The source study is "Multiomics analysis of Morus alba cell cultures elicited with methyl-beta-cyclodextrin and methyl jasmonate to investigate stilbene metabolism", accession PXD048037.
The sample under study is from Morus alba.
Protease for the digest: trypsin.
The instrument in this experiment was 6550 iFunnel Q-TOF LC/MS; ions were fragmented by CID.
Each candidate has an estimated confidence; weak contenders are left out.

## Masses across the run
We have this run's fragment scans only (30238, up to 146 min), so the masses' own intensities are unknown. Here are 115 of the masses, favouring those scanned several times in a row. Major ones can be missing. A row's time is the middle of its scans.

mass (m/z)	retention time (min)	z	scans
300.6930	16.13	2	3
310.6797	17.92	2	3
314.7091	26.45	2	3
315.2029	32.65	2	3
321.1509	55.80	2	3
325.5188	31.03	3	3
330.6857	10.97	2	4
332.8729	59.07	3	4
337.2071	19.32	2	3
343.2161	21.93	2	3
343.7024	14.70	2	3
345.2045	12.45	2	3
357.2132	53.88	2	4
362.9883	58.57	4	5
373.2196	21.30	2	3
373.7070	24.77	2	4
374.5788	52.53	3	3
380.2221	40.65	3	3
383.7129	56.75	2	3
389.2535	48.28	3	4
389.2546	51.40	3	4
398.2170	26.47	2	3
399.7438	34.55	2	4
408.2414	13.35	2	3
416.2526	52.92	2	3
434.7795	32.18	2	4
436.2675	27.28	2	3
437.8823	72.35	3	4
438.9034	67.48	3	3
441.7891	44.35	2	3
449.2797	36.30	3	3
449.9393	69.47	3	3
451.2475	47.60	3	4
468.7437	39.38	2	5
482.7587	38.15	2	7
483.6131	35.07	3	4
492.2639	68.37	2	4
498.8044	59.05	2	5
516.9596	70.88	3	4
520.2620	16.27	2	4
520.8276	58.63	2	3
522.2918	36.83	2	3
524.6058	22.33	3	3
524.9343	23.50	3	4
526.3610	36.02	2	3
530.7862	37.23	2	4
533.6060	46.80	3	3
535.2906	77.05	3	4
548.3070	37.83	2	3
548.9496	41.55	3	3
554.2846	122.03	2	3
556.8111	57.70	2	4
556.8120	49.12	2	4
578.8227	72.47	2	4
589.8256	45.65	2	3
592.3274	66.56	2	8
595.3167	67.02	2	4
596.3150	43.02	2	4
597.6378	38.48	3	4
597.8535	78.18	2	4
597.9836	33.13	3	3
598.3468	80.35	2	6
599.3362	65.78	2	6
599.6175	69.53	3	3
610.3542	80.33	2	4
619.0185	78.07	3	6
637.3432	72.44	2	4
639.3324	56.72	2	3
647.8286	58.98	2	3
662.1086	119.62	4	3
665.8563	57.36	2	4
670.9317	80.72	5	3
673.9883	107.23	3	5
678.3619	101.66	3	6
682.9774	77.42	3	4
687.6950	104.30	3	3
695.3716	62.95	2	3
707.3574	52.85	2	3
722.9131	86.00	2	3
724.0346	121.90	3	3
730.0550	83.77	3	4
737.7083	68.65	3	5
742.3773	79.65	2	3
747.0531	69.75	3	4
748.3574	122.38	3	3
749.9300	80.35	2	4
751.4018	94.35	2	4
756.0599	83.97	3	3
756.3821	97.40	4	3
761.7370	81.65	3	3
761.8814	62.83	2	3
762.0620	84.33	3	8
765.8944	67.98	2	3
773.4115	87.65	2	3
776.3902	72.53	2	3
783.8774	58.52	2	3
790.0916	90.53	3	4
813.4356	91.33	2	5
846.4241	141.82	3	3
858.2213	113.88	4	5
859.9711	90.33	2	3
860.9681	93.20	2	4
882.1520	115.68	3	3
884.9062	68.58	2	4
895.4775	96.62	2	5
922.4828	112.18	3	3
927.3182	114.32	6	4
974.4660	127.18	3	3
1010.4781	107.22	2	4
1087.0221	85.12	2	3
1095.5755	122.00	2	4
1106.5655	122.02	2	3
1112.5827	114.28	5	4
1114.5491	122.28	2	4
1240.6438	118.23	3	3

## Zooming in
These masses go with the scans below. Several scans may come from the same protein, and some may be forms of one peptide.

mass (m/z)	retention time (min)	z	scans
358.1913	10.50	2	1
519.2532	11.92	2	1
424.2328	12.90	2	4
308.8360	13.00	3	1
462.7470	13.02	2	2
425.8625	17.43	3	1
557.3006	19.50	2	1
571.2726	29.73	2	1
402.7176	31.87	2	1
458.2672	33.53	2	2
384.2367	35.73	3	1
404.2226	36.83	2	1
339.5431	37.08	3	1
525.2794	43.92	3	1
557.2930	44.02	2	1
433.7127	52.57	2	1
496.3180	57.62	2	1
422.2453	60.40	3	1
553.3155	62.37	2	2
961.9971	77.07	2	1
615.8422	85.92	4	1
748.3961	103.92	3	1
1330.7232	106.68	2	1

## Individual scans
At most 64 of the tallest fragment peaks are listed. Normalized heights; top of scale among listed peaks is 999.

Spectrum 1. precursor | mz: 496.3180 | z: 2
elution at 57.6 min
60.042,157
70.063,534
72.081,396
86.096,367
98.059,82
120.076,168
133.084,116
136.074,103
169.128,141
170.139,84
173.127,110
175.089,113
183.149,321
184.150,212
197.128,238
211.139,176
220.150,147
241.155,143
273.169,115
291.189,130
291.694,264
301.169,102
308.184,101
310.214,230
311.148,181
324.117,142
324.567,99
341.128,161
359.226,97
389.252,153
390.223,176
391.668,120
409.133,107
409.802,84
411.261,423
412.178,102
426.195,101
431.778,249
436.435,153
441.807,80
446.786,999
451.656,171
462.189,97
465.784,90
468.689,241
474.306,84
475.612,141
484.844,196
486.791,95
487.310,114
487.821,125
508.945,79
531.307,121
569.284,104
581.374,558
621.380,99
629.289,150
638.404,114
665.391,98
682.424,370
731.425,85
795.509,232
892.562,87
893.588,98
Assignments: 581.374 [y5], 291.189 [y5++], 682.424 [y6], 795.509 [y7], 892.562 [y8], 446.786 [y8++], 197.128 [b2], 310.214 [b3], 411.261 [b4], 665.391 [y6-NH3], 389.252 [y7-H2O++], 487.310 [prec-H2O++], 70.063 [Imm-P], 72.081 [Imm-V], 86.096 [Imm-L/I]
Proposed peptide: VPITPLVPR
Probability correct: 0.95

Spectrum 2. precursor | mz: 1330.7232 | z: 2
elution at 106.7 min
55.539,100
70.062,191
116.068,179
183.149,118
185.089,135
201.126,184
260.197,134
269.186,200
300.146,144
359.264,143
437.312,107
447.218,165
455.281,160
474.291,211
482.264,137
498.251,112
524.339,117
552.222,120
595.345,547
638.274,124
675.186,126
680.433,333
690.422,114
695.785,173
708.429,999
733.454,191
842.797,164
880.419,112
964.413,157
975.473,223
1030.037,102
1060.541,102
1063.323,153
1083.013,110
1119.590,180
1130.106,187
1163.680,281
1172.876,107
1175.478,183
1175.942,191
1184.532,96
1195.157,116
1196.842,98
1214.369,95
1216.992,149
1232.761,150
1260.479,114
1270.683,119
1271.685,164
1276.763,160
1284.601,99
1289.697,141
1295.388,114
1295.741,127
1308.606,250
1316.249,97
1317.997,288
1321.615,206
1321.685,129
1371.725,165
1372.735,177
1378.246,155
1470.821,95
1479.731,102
Assignments: 359.264 [y3], 474.291 [y4], 1060.541 [y10], 1270.683 [y12], 1371.725 [y13], 1470.821 [y14], 1195.157 [y23++], 185.089 [b2], 482.264 [b5], 595.345 [b6], 708.429 [b7], 1119.590 [b11], 1289.697 [b13], 690.422 [b7-H2O], 1271.685 [b13-H2O], 1372.735 [b14-H2O], 680.433 [a7], 437.312 [int PLLL], 498.251 [int PLSEA], 70.062 [Imm-P]
Proposed peptide: SPSPLLLPAQDAVTPLSEADAIDLVK
Probability correct: 0.90

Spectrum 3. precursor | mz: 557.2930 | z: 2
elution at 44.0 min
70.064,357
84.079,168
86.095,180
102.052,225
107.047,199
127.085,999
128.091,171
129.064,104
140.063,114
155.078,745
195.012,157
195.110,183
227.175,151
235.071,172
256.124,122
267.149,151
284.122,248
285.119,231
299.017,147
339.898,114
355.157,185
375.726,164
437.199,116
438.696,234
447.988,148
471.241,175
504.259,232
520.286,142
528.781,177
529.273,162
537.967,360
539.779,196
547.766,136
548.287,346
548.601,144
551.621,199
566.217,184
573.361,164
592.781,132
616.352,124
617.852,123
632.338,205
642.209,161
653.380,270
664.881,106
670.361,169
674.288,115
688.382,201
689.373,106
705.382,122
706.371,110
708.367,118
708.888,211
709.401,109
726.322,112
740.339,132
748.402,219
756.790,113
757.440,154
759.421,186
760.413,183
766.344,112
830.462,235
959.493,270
Assignments: 573.361 [y5], 688.382 [y6], 759.421 [y7], 830.462 [y8], 959.493 [y9], 528.781 [y10++], 155.078 [b2], 284.122 [b3], 355.157 [b4], 670.361 [y6-H2O], 471.241 [y9-H2O++], 127.085 [a2], 256.124 [a3], 548.287 [prec-H2O++], 70.064 [Imm-P], 86.095 [Imm-L/I]
Proposed peptide: GPEAADELLAK
Probability correct: 0.99

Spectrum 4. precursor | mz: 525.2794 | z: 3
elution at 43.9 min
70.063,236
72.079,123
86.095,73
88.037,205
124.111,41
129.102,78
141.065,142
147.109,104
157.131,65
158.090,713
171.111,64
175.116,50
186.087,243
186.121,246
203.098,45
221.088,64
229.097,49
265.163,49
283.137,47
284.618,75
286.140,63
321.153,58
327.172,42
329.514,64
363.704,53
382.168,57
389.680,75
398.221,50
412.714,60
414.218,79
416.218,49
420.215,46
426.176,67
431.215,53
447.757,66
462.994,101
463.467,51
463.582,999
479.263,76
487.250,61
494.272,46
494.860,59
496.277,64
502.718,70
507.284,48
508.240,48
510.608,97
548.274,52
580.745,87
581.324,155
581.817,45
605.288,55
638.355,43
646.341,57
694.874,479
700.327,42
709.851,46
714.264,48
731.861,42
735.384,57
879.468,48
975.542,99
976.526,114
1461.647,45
Assignments: 175.116 [y1], 494.272 [y4], 975.542 [y9], 646.341 [y12++], 694.874 [y13++], 463.582 [y13+++], 186.087 [b2], 283.137 [b3], 321.153 [y2-NH3], 548.274 [y5-NH3], 479.263 [y9-H2O++], 158.090 [a2], 414.218 [int PMGK], 70.063 [Imm-P], 72.079 [Imm-V], 86.095 [Imm-L/I]
Proposed peptide: NAPMGKPEIAAGVYR
Probability correct: 0.90

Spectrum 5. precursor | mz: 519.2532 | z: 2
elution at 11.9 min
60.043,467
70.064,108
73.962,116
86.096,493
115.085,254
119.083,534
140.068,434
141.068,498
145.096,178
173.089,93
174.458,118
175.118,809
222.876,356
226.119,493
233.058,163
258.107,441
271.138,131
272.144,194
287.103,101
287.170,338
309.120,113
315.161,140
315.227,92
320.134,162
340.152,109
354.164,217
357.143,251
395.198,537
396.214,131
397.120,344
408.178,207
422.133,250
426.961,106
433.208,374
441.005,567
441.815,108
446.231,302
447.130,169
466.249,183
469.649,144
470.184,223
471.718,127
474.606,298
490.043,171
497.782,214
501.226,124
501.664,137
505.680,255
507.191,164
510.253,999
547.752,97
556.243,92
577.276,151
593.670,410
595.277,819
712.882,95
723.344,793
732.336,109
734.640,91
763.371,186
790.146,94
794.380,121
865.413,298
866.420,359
Assignments: 175.118 [y1], 395.198 [y3], 466.249 [y4], 595.277 [y5], 723.344 [y6], 794.380 [y7], 865.413 [y8], 433.208 [y8++], 173.089 [b2], 315.161 [b4], 577.276 [y5-H2O], 226.119 [b3-H2O], 145.096 [a2], 287.170 [a4], 510.253 [prec-H2O++], 258.107 [int EAG], 271.138 [int AAQ]
Proposed peptide: ATAAQEAGYR
Probability correct: 0.99

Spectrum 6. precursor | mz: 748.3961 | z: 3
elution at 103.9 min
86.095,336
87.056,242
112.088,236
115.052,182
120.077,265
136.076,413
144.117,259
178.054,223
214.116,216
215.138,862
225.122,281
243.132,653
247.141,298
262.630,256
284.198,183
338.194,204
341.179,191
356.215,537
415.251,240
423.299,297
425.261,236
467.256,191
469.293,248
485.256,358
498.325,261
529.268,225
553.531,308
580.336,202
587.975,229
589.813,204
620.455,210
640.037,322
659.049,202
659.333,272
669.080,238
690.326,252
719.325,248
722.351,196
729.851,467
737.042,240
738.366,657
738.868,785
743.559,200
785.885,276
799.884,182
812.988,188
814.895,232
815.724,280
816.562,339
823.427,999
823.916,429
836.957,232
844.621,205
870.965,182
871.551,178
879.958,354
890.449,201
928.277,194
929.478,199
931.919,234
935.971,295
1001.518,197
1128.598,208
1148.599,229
Assignments: 425.261 [y3], 1148.599 [y9], 738.366 [y12++], 823.427 [y14++], 879.958 [y15++], 243.132 [b2], 356.215 [b3], 485.256 [b4], 729.851 [y12-NH3++], 785.885 [y13-H2O++], 814.895 [y14-NH3++], 870.965 [y15-H2O++], 935.971 [y16-NH3++], 225.122 [b2-H2O], 467.256 [b4-H2O], 580.336 [b5-H2O], 215.138 [a2], 284.198 [int LGL], 86.095 [Imm-L/I], 87.056 [Imm-N], 136.076 [Imm-Y], 738.868 [y12++ iso1]
Proposed peptide: EILELGLPDDGYNYLLHLR
Probability correct: 0.90

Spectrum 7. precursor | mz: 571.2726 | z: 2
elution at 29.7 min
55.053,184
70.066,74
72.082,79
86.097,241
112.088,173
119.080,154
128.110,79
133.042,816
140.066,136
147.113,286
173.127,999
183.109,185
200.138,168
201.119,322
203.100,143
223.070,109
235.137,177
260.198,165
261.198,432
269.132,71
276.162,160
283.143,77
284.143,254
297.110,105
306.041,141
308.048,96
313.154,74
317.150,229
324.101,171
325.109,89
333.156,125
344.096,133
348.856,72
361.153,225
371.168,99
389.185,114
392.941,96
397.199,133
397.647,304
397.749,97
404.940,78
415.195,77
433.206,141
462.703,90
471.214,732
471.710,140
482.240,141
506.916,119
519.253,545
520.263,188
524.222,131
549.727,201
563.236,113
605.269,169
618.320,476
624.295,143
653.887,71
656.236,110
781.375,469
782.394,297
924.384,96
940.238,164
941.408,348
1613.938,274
Assignments: 276.162 [y2], 519.253 [y5], 618.320 [y6], 781.375 [y7], 941.408 [y8], 471.214 [y8++], 361.153 [b3], 524.222 [b4], 924.384 [y8-NH3], 462.703 [y8-NH3++], 605.269 [b5-H2O], 173.127 [a2], 333.156 [a3], 72.082 [Imm-V], 86.097 [Imm-L/I], 112.088 [Imm-R-NH3], 133.042 [Imm-C(cam)]
Proposed peptide: SLC[Carbamidomethyl]YVGGETR
Probability correct: 0.99

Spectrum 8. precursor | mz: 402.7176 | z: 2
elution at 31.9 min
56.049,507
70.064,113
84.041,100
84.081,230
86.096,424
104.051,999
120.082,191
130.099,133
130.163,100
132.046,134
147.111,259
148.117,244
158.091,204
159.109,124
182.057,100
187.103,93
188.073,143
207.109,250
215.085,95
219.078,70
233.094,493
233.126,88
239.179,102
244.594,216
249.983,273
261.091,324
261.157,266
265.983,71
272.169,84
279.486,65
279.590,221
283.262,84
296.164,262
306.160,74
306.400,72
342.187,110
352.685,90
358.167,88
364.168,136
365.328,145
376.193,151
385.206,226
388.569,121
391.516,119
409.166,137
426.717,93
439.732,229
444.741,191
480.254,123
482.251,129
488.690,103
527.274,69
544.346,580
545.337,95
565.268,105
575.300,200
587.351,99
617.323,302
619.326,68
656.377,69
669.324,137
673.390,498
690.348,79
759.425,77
Assignments: 147.111 [y1], 261.157 [y2], 544.346 [y5], 673.390 [y6], 261.091 [b2], 233.094 [a2], 84.081 [Imm-K-NH3], 86.096 [Imm-L/I], 104.051 [Imm-M]
Proposed peptide: MEGLLNK
Probability correct: 0.40

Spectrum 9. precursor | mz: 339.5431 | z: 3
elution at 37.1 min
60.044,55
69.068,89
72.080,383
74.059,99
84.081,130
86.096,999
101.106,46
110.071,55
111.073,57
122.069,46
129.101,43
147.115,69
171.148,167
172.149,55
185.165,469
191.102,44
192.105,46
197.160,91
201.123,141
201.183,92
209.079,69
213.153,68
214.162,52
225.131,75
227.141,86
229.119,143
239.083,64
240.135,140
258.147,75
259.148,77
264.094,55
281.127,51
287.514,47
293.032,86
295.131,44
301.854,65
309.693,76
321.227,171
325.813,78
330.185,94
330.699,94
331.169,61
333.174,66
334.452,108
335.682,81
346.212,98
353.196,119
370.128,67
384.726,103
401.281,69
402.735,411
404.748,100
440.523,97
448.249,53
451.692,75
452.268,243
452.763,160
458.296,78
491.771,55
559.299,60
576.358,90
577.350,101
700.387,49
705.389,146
Assignments: 147.115 [y1], 74.059 [y1++], 448.249 [y4], 576.358 [y5], 705.389 [y6], 353.196 [y6++], 402.735 [y7++], 452.268 [y8++], 129.101 [y1-H2O], 185.165 [a2], 201.123 [int VE-CO], 229.119 [int VE], 240.135 [int EK-H2O], 258.147 [int EK], 72.080 [Imm-V], 84.081 [Imm-K-NH3], 86.096 [Imm-L/I], 101.106 [Imm-K]
Proposed peptide: IVVEKPFGK
Probability correct: 0.98

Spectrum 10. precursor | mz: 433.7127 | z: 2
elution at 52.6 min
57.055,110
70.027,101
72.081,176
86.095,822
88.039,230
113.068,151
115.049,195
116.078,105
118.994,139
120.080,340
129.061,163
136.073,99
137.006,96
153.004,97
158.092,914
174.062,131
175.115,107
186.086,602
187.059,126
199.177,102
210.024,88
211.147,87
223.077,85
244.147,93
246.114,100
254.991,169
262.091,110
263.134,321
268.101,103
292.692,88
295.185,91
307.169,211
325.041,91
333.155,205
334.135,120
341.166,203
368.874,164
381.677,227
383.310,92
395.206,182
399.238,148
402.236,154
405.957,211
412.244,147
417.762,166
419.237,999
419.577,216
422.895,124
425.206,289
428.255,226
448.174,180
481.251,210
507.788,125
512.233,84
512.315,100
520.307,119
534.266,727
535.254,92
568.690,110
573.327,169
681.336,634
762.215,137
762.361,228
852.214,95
Assignments: -
Proposed peptide: no confident match

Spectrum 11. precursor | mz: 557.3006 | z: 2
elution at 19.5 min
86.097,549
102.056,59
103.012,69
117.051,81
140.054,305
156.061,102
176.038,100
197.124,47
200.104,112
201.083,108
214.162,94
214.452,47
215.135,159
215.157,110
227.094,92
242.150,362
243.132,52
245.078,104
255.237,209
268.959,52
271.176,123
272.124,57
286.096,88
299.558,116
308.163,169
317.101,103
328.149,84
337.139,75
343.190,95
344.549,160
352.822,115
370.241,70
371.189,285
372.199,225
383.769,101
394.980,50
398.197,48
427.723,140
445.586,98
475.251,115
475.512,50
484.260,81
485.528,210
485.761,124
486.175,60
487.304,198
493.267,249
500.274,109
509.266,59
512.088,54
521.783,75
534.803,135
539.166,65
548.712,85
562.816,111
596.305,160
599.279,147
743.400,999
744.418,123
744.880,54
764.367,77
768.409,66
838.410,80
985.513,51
Assignments: 743.400 [y7], 372.199 [y7++], 985.513 [y9], 493.267 [y9++], 521.783 [y10++], 242.150 [b3], 371.189 [b4], 596.305 [b6], 500.274 [y5-H2O], 427.723 [y8-H2O++], 484.260 [y9-H2O++], 86.097 [Imm-L/I], 102.056 [Imm-E]
Proposed peptide: AGLEPQATAQK
Probability correct: 0.80

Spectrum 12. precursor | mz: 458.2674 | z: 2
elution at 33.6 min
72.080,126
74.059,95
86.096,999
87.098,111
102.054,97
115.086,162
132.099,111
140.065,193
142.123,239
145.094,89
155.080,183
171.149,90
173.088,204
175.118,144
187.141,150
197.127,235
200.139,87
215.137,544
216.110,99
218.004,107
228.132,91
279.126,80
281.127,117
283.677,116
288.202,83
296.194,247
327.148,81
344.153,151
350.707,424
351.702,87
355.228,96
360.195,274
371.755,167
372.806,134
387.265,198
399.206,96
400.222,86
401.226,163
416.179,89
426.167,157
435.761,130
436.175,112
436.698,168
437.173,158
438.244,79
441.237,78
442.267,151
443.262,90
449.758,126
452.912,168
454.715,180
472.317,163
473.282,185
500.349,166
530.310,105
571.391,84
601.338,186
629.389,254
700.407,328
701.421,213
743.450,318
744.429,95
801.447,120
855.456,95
Assignments: 175.118 [y1], 288.202 [y2], 387.265 [y3], 500.349 [y4], 629.389 [y5], 743.450 [y6], 173.088 [b2], 416.179 [b4], 155.080 [b2-H2O], 145.094 [a2], 449.758 [prec-NH3++], 72.080 [Imm-V], 74.059 [Imm-T], 86.096 [Imm-L/I], 102.054 [Imm-E]
Proposed peptide: ATNELVIR
Probability correct: 0.99

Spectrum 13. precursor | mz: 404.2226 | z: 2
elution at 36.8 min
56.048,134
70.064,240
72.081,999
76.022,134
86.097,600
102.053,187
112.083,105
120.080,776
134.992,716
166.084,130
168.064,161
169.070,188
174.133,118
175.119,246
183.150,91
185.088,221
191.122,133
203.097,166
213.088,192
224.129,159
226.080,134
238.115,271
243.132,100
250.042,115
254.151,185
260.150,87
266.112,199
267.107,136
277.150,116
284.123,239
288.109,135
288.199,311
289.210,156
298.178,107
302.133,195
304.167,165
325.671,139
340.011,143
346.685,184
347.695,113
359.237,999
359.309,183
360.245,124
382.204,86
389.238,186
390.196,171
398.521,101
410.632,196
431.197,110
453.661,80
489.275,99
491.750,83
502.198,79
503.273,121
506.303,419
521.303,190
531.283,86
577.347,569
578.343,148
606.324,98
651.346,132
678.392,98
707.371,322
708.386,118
Assignments: 175.119 [y1], 288.199 [y2], 359.237 [y3], 506.303 [y4], 577.347 [y5], 678.392 [y6], 302.133 [b3], 489.275 [y4-NH3], 213.088 [b2-H2O], 284.123 [b3-H2O], 431.197 [b4-H2O], 102.053 [a1], 86.097 [Imm-L/I], 120.080 [Imm-F]
Proposed peptide: ETAFAIR
Probability correct: 0.99

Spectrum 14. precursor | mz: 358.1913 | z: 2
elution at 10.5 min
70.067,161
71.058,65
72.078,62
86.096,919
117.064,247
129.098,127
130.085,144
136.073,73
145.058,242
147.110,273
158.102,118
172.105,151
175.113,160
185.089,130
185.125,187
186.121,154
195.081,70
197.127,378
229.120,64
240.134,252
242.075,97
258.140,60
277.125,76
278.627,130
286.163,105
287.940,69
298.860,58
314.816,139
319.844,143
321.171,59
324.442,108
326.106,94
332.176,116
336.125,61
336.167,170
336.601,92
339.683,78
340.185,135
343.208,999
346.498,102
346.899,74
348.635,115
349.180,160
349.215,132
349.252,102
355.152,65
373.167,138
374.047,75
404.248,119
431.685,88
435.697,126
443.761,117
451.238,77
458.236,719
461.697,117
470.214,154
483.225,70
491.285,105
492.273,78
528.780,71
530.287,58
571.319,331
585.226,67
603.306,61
Assignments: 343.208 [y3], 458.236 [y4], 571.319 [y5], 286.163 [y5++], 145.058 [b2], 258.140 [b3], 373.167 [b4], 240.134 [b3-H2O], 117.064 [a2], 349.180 [prec-H2O++], 229.120 [int ID], 70.067 [Imm-P], 86.096 [Imm-L/I]
Proposed peptide: GSIDPAR
Probability correct: 0.35

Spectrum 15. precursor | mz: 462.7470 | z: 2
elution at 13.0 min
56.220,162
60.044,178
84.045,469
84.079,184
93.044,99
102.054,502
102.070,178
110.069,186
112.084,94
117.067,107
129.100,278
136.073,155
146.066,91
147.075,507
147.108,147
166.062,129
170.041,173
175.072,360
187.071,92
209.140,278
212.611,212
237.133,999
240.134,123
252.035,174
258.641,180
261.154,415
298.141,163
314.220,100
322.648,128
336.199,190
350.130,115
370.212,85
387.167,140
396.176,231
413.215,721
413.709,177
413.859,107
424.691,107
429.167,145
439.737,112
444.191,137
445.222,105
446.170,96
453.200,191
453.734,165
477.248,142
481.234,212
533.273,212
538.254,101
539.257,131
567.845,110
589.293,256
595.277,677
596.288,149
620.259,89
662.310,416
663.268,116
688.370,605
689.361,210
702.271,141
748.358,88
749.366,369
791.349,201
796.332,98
Assignments: 589.293 [y5], 688.370 [y6], 413.215 [y7++], 237.133 [b2], 336.199 [b3], 209.140 [a2], 84.045 [Imm-E-H2O], 102.054 [Imm-E], 110.069 [Imm-H]
Proposed peptide: VHVEEGVR
Probability correct: 0.80

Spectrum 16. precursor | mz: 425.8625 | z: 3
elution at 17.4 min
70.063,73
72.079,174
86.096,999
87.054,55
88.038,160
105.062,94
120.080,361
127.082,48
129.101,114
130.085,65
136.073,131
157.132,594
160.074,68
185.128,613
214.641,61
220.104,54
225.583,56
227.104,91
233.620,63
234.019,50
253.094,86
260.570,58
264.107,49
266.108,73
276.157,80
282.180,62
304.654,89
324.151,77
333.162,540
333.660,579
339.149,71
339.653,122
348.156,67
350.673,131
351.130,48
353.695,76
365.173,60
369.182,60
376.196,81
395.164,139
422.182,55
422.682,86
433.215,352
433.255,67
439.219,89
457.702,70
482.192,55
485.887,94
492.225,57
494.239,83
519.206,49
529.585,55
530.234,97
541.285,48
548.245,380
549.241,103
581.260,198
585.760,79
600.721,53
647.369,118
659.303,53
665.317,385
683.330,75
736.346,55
Assignments: 376.196 [y3], 433.215 [y4], 548.245 [y5], 348.156 [y6++], 395.164 [b4], 494.239 [b5], 581.260 [b6], 422.182 [b8++], 530.234 [y5-H2O], 266.108 [y5-NH3++], 339.149 [y6-H2O++], 72.079 [Imm-V], 87.054 [Imm-N], 88.038 [Imm-D], 120.080 [Imm-F]
Proposed peptide: AAHDVSFDGNSR
Probability correct: 0.99

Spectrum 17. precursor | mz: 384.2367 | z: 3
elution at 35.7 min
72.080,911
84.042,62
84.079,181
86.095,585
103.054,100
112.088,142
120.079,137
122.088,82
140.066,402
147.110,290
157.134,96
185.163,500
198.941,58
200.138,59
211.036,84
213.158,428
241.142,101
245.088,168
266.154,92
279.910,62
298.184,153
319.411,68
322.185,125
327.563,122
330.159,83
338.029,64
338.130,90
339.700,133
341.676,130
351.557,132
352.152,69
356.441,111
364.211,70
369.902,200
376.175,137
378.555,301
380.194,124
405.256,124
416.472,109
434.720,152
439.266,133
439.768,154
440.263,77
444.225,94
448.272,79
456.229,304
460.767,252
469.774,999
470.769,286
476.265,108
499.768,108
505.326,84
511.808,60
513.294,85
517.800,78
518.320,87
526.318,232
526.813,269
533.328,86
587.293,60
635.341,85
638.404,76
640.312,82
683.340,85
Assignments: -
Proposed peptide: unknown

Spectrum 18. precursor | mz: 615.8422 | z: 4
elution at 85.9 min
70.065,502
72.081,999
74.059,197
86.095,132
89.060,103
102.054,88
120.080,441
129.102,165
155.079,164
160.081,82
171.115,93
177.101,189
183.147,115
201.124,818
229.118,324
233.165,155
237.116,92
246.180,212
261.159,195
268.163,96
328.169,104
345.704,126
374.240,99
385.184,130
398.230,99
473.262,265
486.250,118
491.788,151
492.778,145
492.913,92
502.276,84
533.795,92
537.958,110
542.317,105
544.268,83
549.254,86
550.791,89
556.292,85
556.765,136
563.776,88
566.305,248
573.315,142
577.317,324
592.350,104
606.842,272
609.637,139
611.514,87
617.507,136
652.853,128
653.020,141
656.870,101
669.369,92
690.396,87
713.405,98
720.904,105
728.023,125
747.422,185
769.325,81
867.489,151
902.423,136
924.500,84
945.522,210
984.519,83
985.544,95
Assignments: 74.059 [y1++], 544.268 [y5], 867.489 [y8], 924.500 [y9], 261.159 [b2], 374.240 [b3], 592.350 [b5], 129.102 [y1-H2O], 201.124 [y2-NH3], 233.165 [a2], 268.163 [int IGP], 70.065 [Imm-P], 86.095 [Imm-L/I], 102.054 [Imm-E], 120.080 [Imm-F]
Proposed peptide: LFLFASKPESSQSIGPILDNPAK with an M+1 precursor
Probability correct: 0.70

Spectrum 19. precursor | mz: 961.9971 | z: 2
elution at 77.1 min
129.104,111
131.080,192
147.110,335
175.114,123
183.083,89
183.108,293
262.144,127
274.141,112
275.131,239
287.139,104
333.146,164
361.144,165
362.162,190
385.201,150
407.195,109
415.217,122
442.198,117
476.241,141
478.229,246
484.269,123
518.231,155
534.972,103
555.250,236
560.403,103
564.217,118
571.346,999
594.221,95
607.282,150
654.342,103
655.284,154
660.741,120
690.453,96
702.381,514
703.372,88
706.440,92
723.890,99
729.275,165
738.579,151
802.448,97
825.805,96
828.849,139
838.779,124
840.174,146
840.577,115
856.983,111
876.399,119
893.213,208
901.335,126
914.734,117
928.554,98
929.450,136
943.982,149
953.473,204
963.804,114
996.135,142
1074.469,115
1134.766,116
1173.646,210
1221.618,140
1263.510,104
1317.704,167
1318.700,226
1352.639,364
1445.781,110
Assignments: 262.144 [y2], 571.346 [y5], 702.381 [y6], 928.554 [y8], 1173.646 [y11], 1317.704 [y13], 1445.781 [y14], 407.195 [b4], 478.229 [b5], 1221.618 [b13], 1352.639 [b14], 876.399 [b10-H2O], 129.104 [a2], 953.473 [prec-NH3++], 1318.700 [y13 iso1]
Proposed peptide: VGYSAQGSGSTLIMPVLDK
Probability correct: 0.90

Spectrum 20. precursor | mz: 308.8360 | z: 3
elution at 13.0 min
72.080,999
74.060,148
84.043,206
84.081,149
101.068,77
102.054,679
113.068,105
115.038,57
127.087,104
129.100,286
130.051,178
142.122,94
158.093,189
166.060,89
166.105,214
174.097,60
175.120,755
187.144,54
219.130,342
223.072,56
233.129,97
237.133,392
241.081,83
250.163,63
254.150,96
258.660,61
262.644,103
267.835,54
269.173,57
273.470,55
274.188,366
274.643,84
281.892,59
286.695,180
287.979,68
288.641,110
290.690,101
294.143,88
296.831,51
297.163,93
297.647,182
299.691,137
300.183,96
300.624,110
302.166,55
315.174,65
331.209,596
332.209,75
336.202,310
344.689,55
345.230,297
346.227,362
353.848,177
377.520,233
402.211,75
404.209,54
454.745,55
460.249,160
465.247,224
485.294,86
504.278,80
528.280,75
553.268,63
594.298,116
Assignments: 175.120 [y1], 274.188 [y2], 331.209 [y3], 460.249 [y4], 344.689 [y6++], 237.133 [b2], 336.202 [b3], 465.247 [b4], 233.129 [b4++], 594.298 [b5], 297.647 [b5++], 158.093 [y1-NH3], 404.209 [y7-H2O++], 288.641 [b5-H2O++], 72.080 [Imm-V], 84.043 [Imm-E-H2O], 102.054 [Imm-E]
Proposed peptide: VHVEEGVR
Probability correct: 0.98

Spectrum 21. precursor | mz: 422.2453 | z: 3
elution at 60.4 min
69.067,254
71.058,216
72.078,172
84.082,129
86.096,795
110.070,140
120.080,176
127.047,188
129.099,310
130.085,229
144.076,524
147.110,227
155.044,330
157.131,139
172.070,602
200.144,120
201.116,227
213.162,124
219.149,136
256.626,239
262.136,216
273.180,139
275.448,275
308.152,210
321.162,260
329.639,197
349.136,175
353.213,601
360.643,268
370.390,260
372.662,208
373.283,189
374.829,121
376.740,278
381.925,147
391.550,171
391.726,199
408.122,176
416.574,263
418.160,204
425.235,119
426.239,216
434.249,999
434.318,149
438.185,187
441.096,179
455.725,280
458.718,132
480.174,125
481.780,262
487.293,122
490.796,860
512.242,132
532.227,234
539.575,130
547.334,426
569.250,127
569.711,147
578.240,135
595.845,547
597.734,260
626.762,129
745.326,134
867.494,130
Assignments: 147.110 [y1], 373.283 [y3], 376.740 [y6++], 867.494 [y7], 434.249 [y7++], 490.796 [y8++], 547.334 [y9++], 172.070 [b2], 130.085 [y1-NH3], 481.780 [y8-H2O++], 595.845 [y10-NH3++], 155.044 [b2-NH3], 144.076 [a2], 416.574 [prec-NH3+++], 84.082 [Imm-K-NH3], 86.096 [Imm-L/I], 110.070 [Imm-H]
Proposed peptide: GNLIDHELLIK
Probability correct: 0.99

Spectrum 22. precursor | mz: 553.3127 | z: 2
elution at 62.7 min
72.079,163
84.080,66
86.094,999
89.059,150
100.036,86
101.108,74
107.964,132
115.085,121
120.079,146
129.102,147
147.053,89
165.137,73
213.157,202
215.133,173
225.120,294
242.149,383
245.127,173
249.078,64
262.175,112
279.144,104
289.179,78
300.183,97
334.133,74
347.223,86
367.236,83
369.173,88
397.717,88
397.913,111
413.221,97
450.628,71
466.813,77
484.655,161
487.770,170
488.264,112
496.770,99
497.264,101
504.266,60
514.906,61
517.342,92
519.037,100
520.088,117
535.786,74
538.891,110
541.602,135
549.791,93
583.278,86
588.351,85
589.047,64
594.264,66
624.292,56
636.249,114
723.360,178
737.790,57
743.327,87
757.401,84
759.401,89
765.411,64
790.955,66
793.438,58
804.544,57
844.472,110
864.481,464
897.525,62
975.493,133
Assignments: 347.223 [y3], 517.342 [y5], 793.438 [y7], 864.481 [y8], 496.770 [y9++], 242.149 [b2], 759.401 [b7], 129.102 [y1-H2O], 975.493 [y9-NH3], 487.770 [y9-H2O++], 488.264 [y9-NH3++], 225.120 [b2-NH3], 84.080 [Imm-K-NH3], 86.094 [Imm-L/I], 101.108 [Imm-K], 120.079 [Imm-F]
Proposed peptide: IQAFEGISIK
Probability correct: 0.90

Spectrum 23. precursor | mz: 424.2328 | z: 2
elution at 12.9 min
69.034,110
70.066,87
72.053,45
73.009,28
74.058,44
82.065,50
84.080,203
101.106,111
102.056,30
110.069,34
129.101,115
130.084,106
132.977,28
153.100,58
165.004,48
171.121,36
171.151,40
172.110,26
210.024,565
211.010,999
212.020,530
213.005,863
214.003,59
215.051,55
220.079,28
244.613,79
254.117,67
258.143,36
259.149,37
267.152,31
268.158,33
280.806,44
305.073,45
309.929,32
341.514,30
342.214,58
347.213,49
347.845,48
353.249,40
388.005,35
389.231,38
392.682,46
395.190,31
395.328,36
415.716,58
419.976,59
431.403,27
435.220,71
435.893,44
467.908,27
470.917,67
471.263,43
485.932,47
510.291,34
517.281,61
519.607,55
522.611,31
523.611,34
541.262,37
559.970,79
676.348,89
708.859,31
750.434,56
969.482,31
Assignments: -
Proposed peptide: unidentified

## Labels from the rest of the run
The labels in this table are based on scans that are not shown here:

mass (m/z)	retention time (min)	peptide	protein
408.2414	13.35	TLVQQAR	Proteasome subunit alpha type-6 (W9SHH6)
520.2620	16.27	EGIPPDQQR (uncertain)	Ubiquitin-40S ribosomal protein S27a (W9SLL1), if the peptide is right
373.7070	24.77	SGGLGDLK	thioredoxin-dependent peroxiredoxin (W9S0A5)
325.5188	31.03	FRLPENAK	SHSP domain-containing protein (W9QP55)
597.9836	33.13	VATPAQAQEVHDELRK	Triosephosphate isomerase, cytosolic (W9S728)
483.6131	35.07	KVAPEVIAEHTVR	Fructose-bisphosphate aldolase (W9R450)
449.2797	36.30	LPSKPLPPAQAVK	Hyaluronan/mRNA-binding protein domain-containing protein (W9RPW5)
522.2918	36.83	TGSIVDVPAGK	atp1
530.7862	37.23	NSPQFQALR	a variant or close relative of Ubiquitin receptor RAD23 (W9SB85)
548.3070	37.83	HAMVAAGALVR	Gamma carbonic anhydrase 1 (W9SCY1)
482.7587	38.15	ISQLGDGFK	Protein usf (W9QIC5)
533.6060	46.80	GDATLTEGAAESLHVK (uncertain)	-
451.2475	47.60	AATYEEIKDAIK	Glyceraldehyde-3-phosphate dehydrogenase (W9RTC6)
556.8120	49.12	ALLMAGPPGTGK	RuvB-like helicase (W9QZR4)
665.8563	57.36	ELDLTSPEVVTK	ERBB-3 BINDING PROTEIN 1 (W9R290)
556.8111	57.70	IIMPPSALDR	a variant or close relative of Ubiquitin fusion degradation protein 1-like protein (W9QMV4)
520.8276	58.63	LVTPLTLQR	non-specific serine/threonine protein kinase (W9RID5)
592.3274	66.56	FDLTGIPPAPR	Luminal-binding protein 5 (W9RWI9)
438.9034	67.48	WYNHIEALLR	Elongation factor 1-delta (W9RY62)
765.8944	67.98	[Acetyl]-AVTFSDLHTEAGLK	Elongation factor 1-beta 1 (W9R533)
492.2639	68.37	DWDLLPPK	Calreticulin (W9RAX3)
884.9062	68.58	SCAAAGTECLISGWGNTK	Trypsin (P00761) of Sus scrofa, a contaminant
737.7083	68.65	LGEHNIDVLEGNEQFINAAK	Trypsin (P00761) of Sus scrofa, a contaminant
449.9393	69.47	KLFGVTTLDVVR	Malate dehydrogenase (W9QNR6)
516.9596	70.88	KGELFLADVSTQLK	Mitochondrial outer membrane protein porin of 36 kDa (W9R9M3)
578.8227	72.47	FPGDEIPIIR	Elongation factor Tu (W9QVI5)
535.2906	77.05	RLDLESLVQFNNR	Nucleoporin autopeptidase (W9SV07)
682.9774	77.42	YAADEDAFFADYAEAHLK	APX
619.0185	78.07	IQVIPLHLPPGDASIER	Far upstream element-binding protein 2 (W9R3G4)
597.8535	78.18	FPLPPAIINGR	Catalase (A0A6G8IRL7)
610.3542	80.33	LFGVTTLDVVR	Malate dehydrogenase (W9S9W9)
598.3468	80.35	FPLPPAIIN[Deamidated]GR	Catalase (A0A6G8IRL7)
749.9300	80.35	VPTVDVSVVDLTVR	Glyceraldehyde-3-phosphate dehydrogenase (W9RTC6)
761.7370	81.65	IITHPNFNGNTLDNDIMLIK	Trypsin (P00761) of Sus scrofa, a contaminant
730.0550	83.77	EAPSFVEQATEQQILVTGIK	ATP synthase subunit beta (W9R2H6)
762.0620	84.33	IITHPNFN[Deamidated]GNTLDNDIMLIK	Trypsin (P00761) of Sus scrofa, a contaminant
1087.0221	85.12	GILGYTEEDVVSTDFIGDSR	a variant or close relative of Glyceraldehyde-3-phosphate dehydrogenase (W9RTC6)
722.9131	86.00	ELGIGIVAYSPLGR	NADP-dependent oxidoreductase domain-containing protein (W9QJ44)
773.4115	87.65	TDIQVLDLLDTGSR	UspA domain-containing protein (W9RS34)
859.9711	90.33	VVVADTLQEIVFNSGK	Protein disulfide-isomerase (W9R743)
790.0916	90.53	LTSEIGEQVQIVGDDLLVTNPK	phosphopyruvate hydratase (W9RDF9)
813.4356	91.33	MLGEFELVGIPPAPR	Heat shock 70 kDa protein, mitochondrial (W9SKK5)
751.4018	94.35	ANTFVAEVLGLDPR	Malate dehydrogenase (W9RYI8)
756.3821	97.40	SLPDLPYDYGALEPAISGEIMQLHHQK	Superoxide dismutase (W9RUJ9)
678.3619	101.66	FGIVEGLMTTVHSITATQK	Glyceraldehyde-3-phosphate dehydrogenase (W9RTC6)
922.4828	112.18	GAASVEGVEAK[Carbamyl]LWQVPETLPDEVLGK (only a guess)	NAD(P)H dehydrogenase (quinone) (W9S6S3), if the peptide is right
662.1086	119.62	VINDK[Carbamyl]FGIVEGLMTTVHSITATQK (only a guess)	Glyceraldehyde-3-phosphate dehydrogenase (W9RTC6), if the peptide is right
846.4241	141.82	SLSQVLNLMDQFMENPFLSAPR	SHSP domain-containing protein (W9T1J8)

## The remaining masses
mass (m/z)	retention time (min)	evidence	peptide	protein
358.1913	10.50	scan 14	GSIDPAR (only a guess)	Protein phosphatase (W9RJ97), if the peptide is right
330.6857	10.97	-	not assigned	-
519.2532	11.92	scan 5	ATAAQEAGYR	Protein phosphatase (W9RJ97)
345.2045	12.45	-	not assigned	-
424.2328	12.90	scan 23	not assigned	-
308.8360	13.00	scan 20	VHVEEGVR	PB1 domain-containing protein (W9RRN1)
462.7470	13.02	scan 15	VHVEEGVR (uncertain)	PB1 domain-containing protein (W9RRN1), if the peptide is right
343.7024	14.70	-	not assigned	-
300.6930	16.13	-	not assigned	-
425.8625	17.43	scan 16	AAHDVSFDGNSR	Protein phosphatase (W9RJ97)
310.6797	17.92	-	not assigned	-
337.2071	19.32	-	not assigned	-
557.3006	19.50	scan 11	AGLEPQATAQK (uncertain)	Protein phosphatase (W9RJ97), if the peptide is right
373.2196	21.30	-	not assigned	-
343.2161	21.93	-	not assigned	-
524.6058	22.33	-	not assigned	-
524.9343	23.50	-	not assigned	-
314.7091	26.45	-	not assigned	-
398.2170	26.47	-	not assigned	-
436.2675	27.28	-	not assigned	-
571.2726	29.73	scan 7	SLC[Carbamidomethyl]YVGGETR	PB1 domain-containing protein (W9RRN1)
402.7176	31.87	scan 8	MEGLLNK (only a guess)	Nuclear pore complex protein (W9QKS5), if the peptide is right
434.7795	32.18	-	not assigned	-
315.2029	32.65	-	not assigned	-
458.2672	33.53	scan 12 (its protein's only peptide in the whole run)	ATNELVIR	Glucose-6-phosphate 1-dehydrogenase (W9SCJ1) (rests on one peptide)
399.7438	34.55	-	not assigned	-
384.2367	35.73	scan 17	not assigned	-
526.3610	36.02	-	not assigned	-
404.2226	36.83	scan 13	ETAFAIR	60S ribosomal protein L17-2 (W9RMB6)
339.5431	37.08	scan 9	IVVEKPFGK	Glucose-6-phosphate 1-dehydrogenase (W9S8G8)
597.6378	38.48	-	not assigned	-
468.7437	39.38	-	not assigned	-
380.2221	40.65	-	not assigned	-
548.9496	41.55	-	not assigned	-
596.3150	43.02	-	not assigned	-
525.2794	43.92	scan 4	NAPMGKPEIAAGVYR	PB1 domain-containing protein (W9RRN1)
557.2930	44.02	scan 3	GPEAADELLAK	Glucose-6-phosphate 1-dehydrogenase (W9S8G8)
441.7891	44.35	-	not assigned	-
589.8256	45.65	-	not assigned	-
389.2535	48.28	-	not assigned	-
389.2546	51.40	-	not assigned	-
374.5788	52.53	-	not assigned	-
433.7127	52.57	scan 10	not assigned	-
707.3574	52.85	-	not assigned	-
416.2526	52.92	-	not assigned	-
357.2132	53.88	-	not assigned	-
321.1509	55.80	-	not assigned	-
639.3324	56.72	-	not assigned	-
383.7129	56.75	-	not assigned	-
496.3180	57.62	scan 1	VPITPLVPR	Nuclear pore complex protein (W9QKS5)
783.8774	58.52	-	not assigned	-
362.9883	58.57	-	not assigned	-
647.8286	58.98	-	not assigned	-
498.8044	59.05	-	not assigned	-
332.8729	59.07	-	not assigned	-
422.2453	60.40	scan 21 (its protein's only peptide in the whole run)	GNLIDHELLIK	Zinc finger CCCH domain-containing protein 6 (W9RQS9) (rests on one peptide)
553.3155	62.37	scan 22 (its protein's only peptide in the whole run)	IQAFEGISIK	RCC1-like domain-containing protein (W9R334) (rests on one peptide)
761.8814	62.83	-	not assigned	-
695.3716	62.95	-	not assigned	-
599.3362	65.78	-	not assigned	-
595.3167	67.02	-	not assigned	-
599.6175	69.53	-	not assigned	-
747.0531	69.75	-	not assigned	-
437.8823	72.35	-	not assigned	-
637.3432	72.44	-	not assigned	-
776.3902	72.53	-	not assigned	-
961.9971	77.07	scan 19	VGYSAQGSGSTLIMPVLDK	Proteasome subunit beta (W9QSD8)
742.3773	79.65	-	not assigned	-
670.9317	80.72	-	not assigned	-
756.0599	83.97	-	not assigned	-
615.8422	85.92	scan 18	LFLFASKPESSQSIGPILDNPAK with an M+1 precursor (uncertain)	PB1 domain-containing protein (W9RRN1), if the peptide is right
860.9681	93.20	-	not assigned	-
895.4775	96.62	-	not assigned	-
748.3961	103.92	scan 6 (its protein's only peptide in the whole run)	EILELGLPDDGYNYLLHLR	Protein LTV1-like protein (W9RQV0) (rests on one peptide)
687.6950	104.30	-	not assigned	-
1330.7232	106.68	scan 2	SPSPLLLPAQDAVTPLSEADAIDLVK	Proteasome subunit beta (W9QSD8)
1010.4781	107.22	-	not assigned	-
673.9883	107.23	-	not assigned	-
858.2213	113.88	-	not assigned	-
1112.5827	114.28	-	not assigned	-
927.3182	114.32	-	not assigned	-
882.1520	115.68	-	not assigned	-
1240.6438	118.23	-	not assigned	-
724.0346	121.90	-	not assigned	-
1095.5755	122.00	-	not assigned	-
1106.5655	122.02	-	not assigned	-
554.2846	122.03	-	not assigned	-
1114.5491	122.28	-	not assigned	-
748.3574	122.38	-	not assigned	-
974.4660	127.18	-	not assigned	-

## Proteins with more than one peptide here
- Scans 2 and 19: 2 peptides of Proteasome subunit beta (L484_022430, W9QSD8, Morus notabilis). These scans cover residues 139-157 and 161-186 of its 223 residues.
- Scans 3 and 9: 2 peptides of Glucose-6-phosphate 1-dehydrogenase (L484_017660, W9S8G8, Morus notabilis). These scans cover residues 180-188 and 491-501 of its 517 residues.
- Scans 4, 7 and 20: 3 peptides of PB1 domain-containing protein (L484_017330, W9RRN1, Morus notabilis). These scans cover residues 82-91, 291-298 and 612-626 of its 742 residues. Scans 15 and 18 may belong here too.
- Scans 5 and 16: 2 peptides of Protein phosphatase (L484_009052, W9RJ97, Morus notabilis). These scans cover residues 152-163 and 395-404 of its 426 residues. Scans 11 and 14 may belong here too.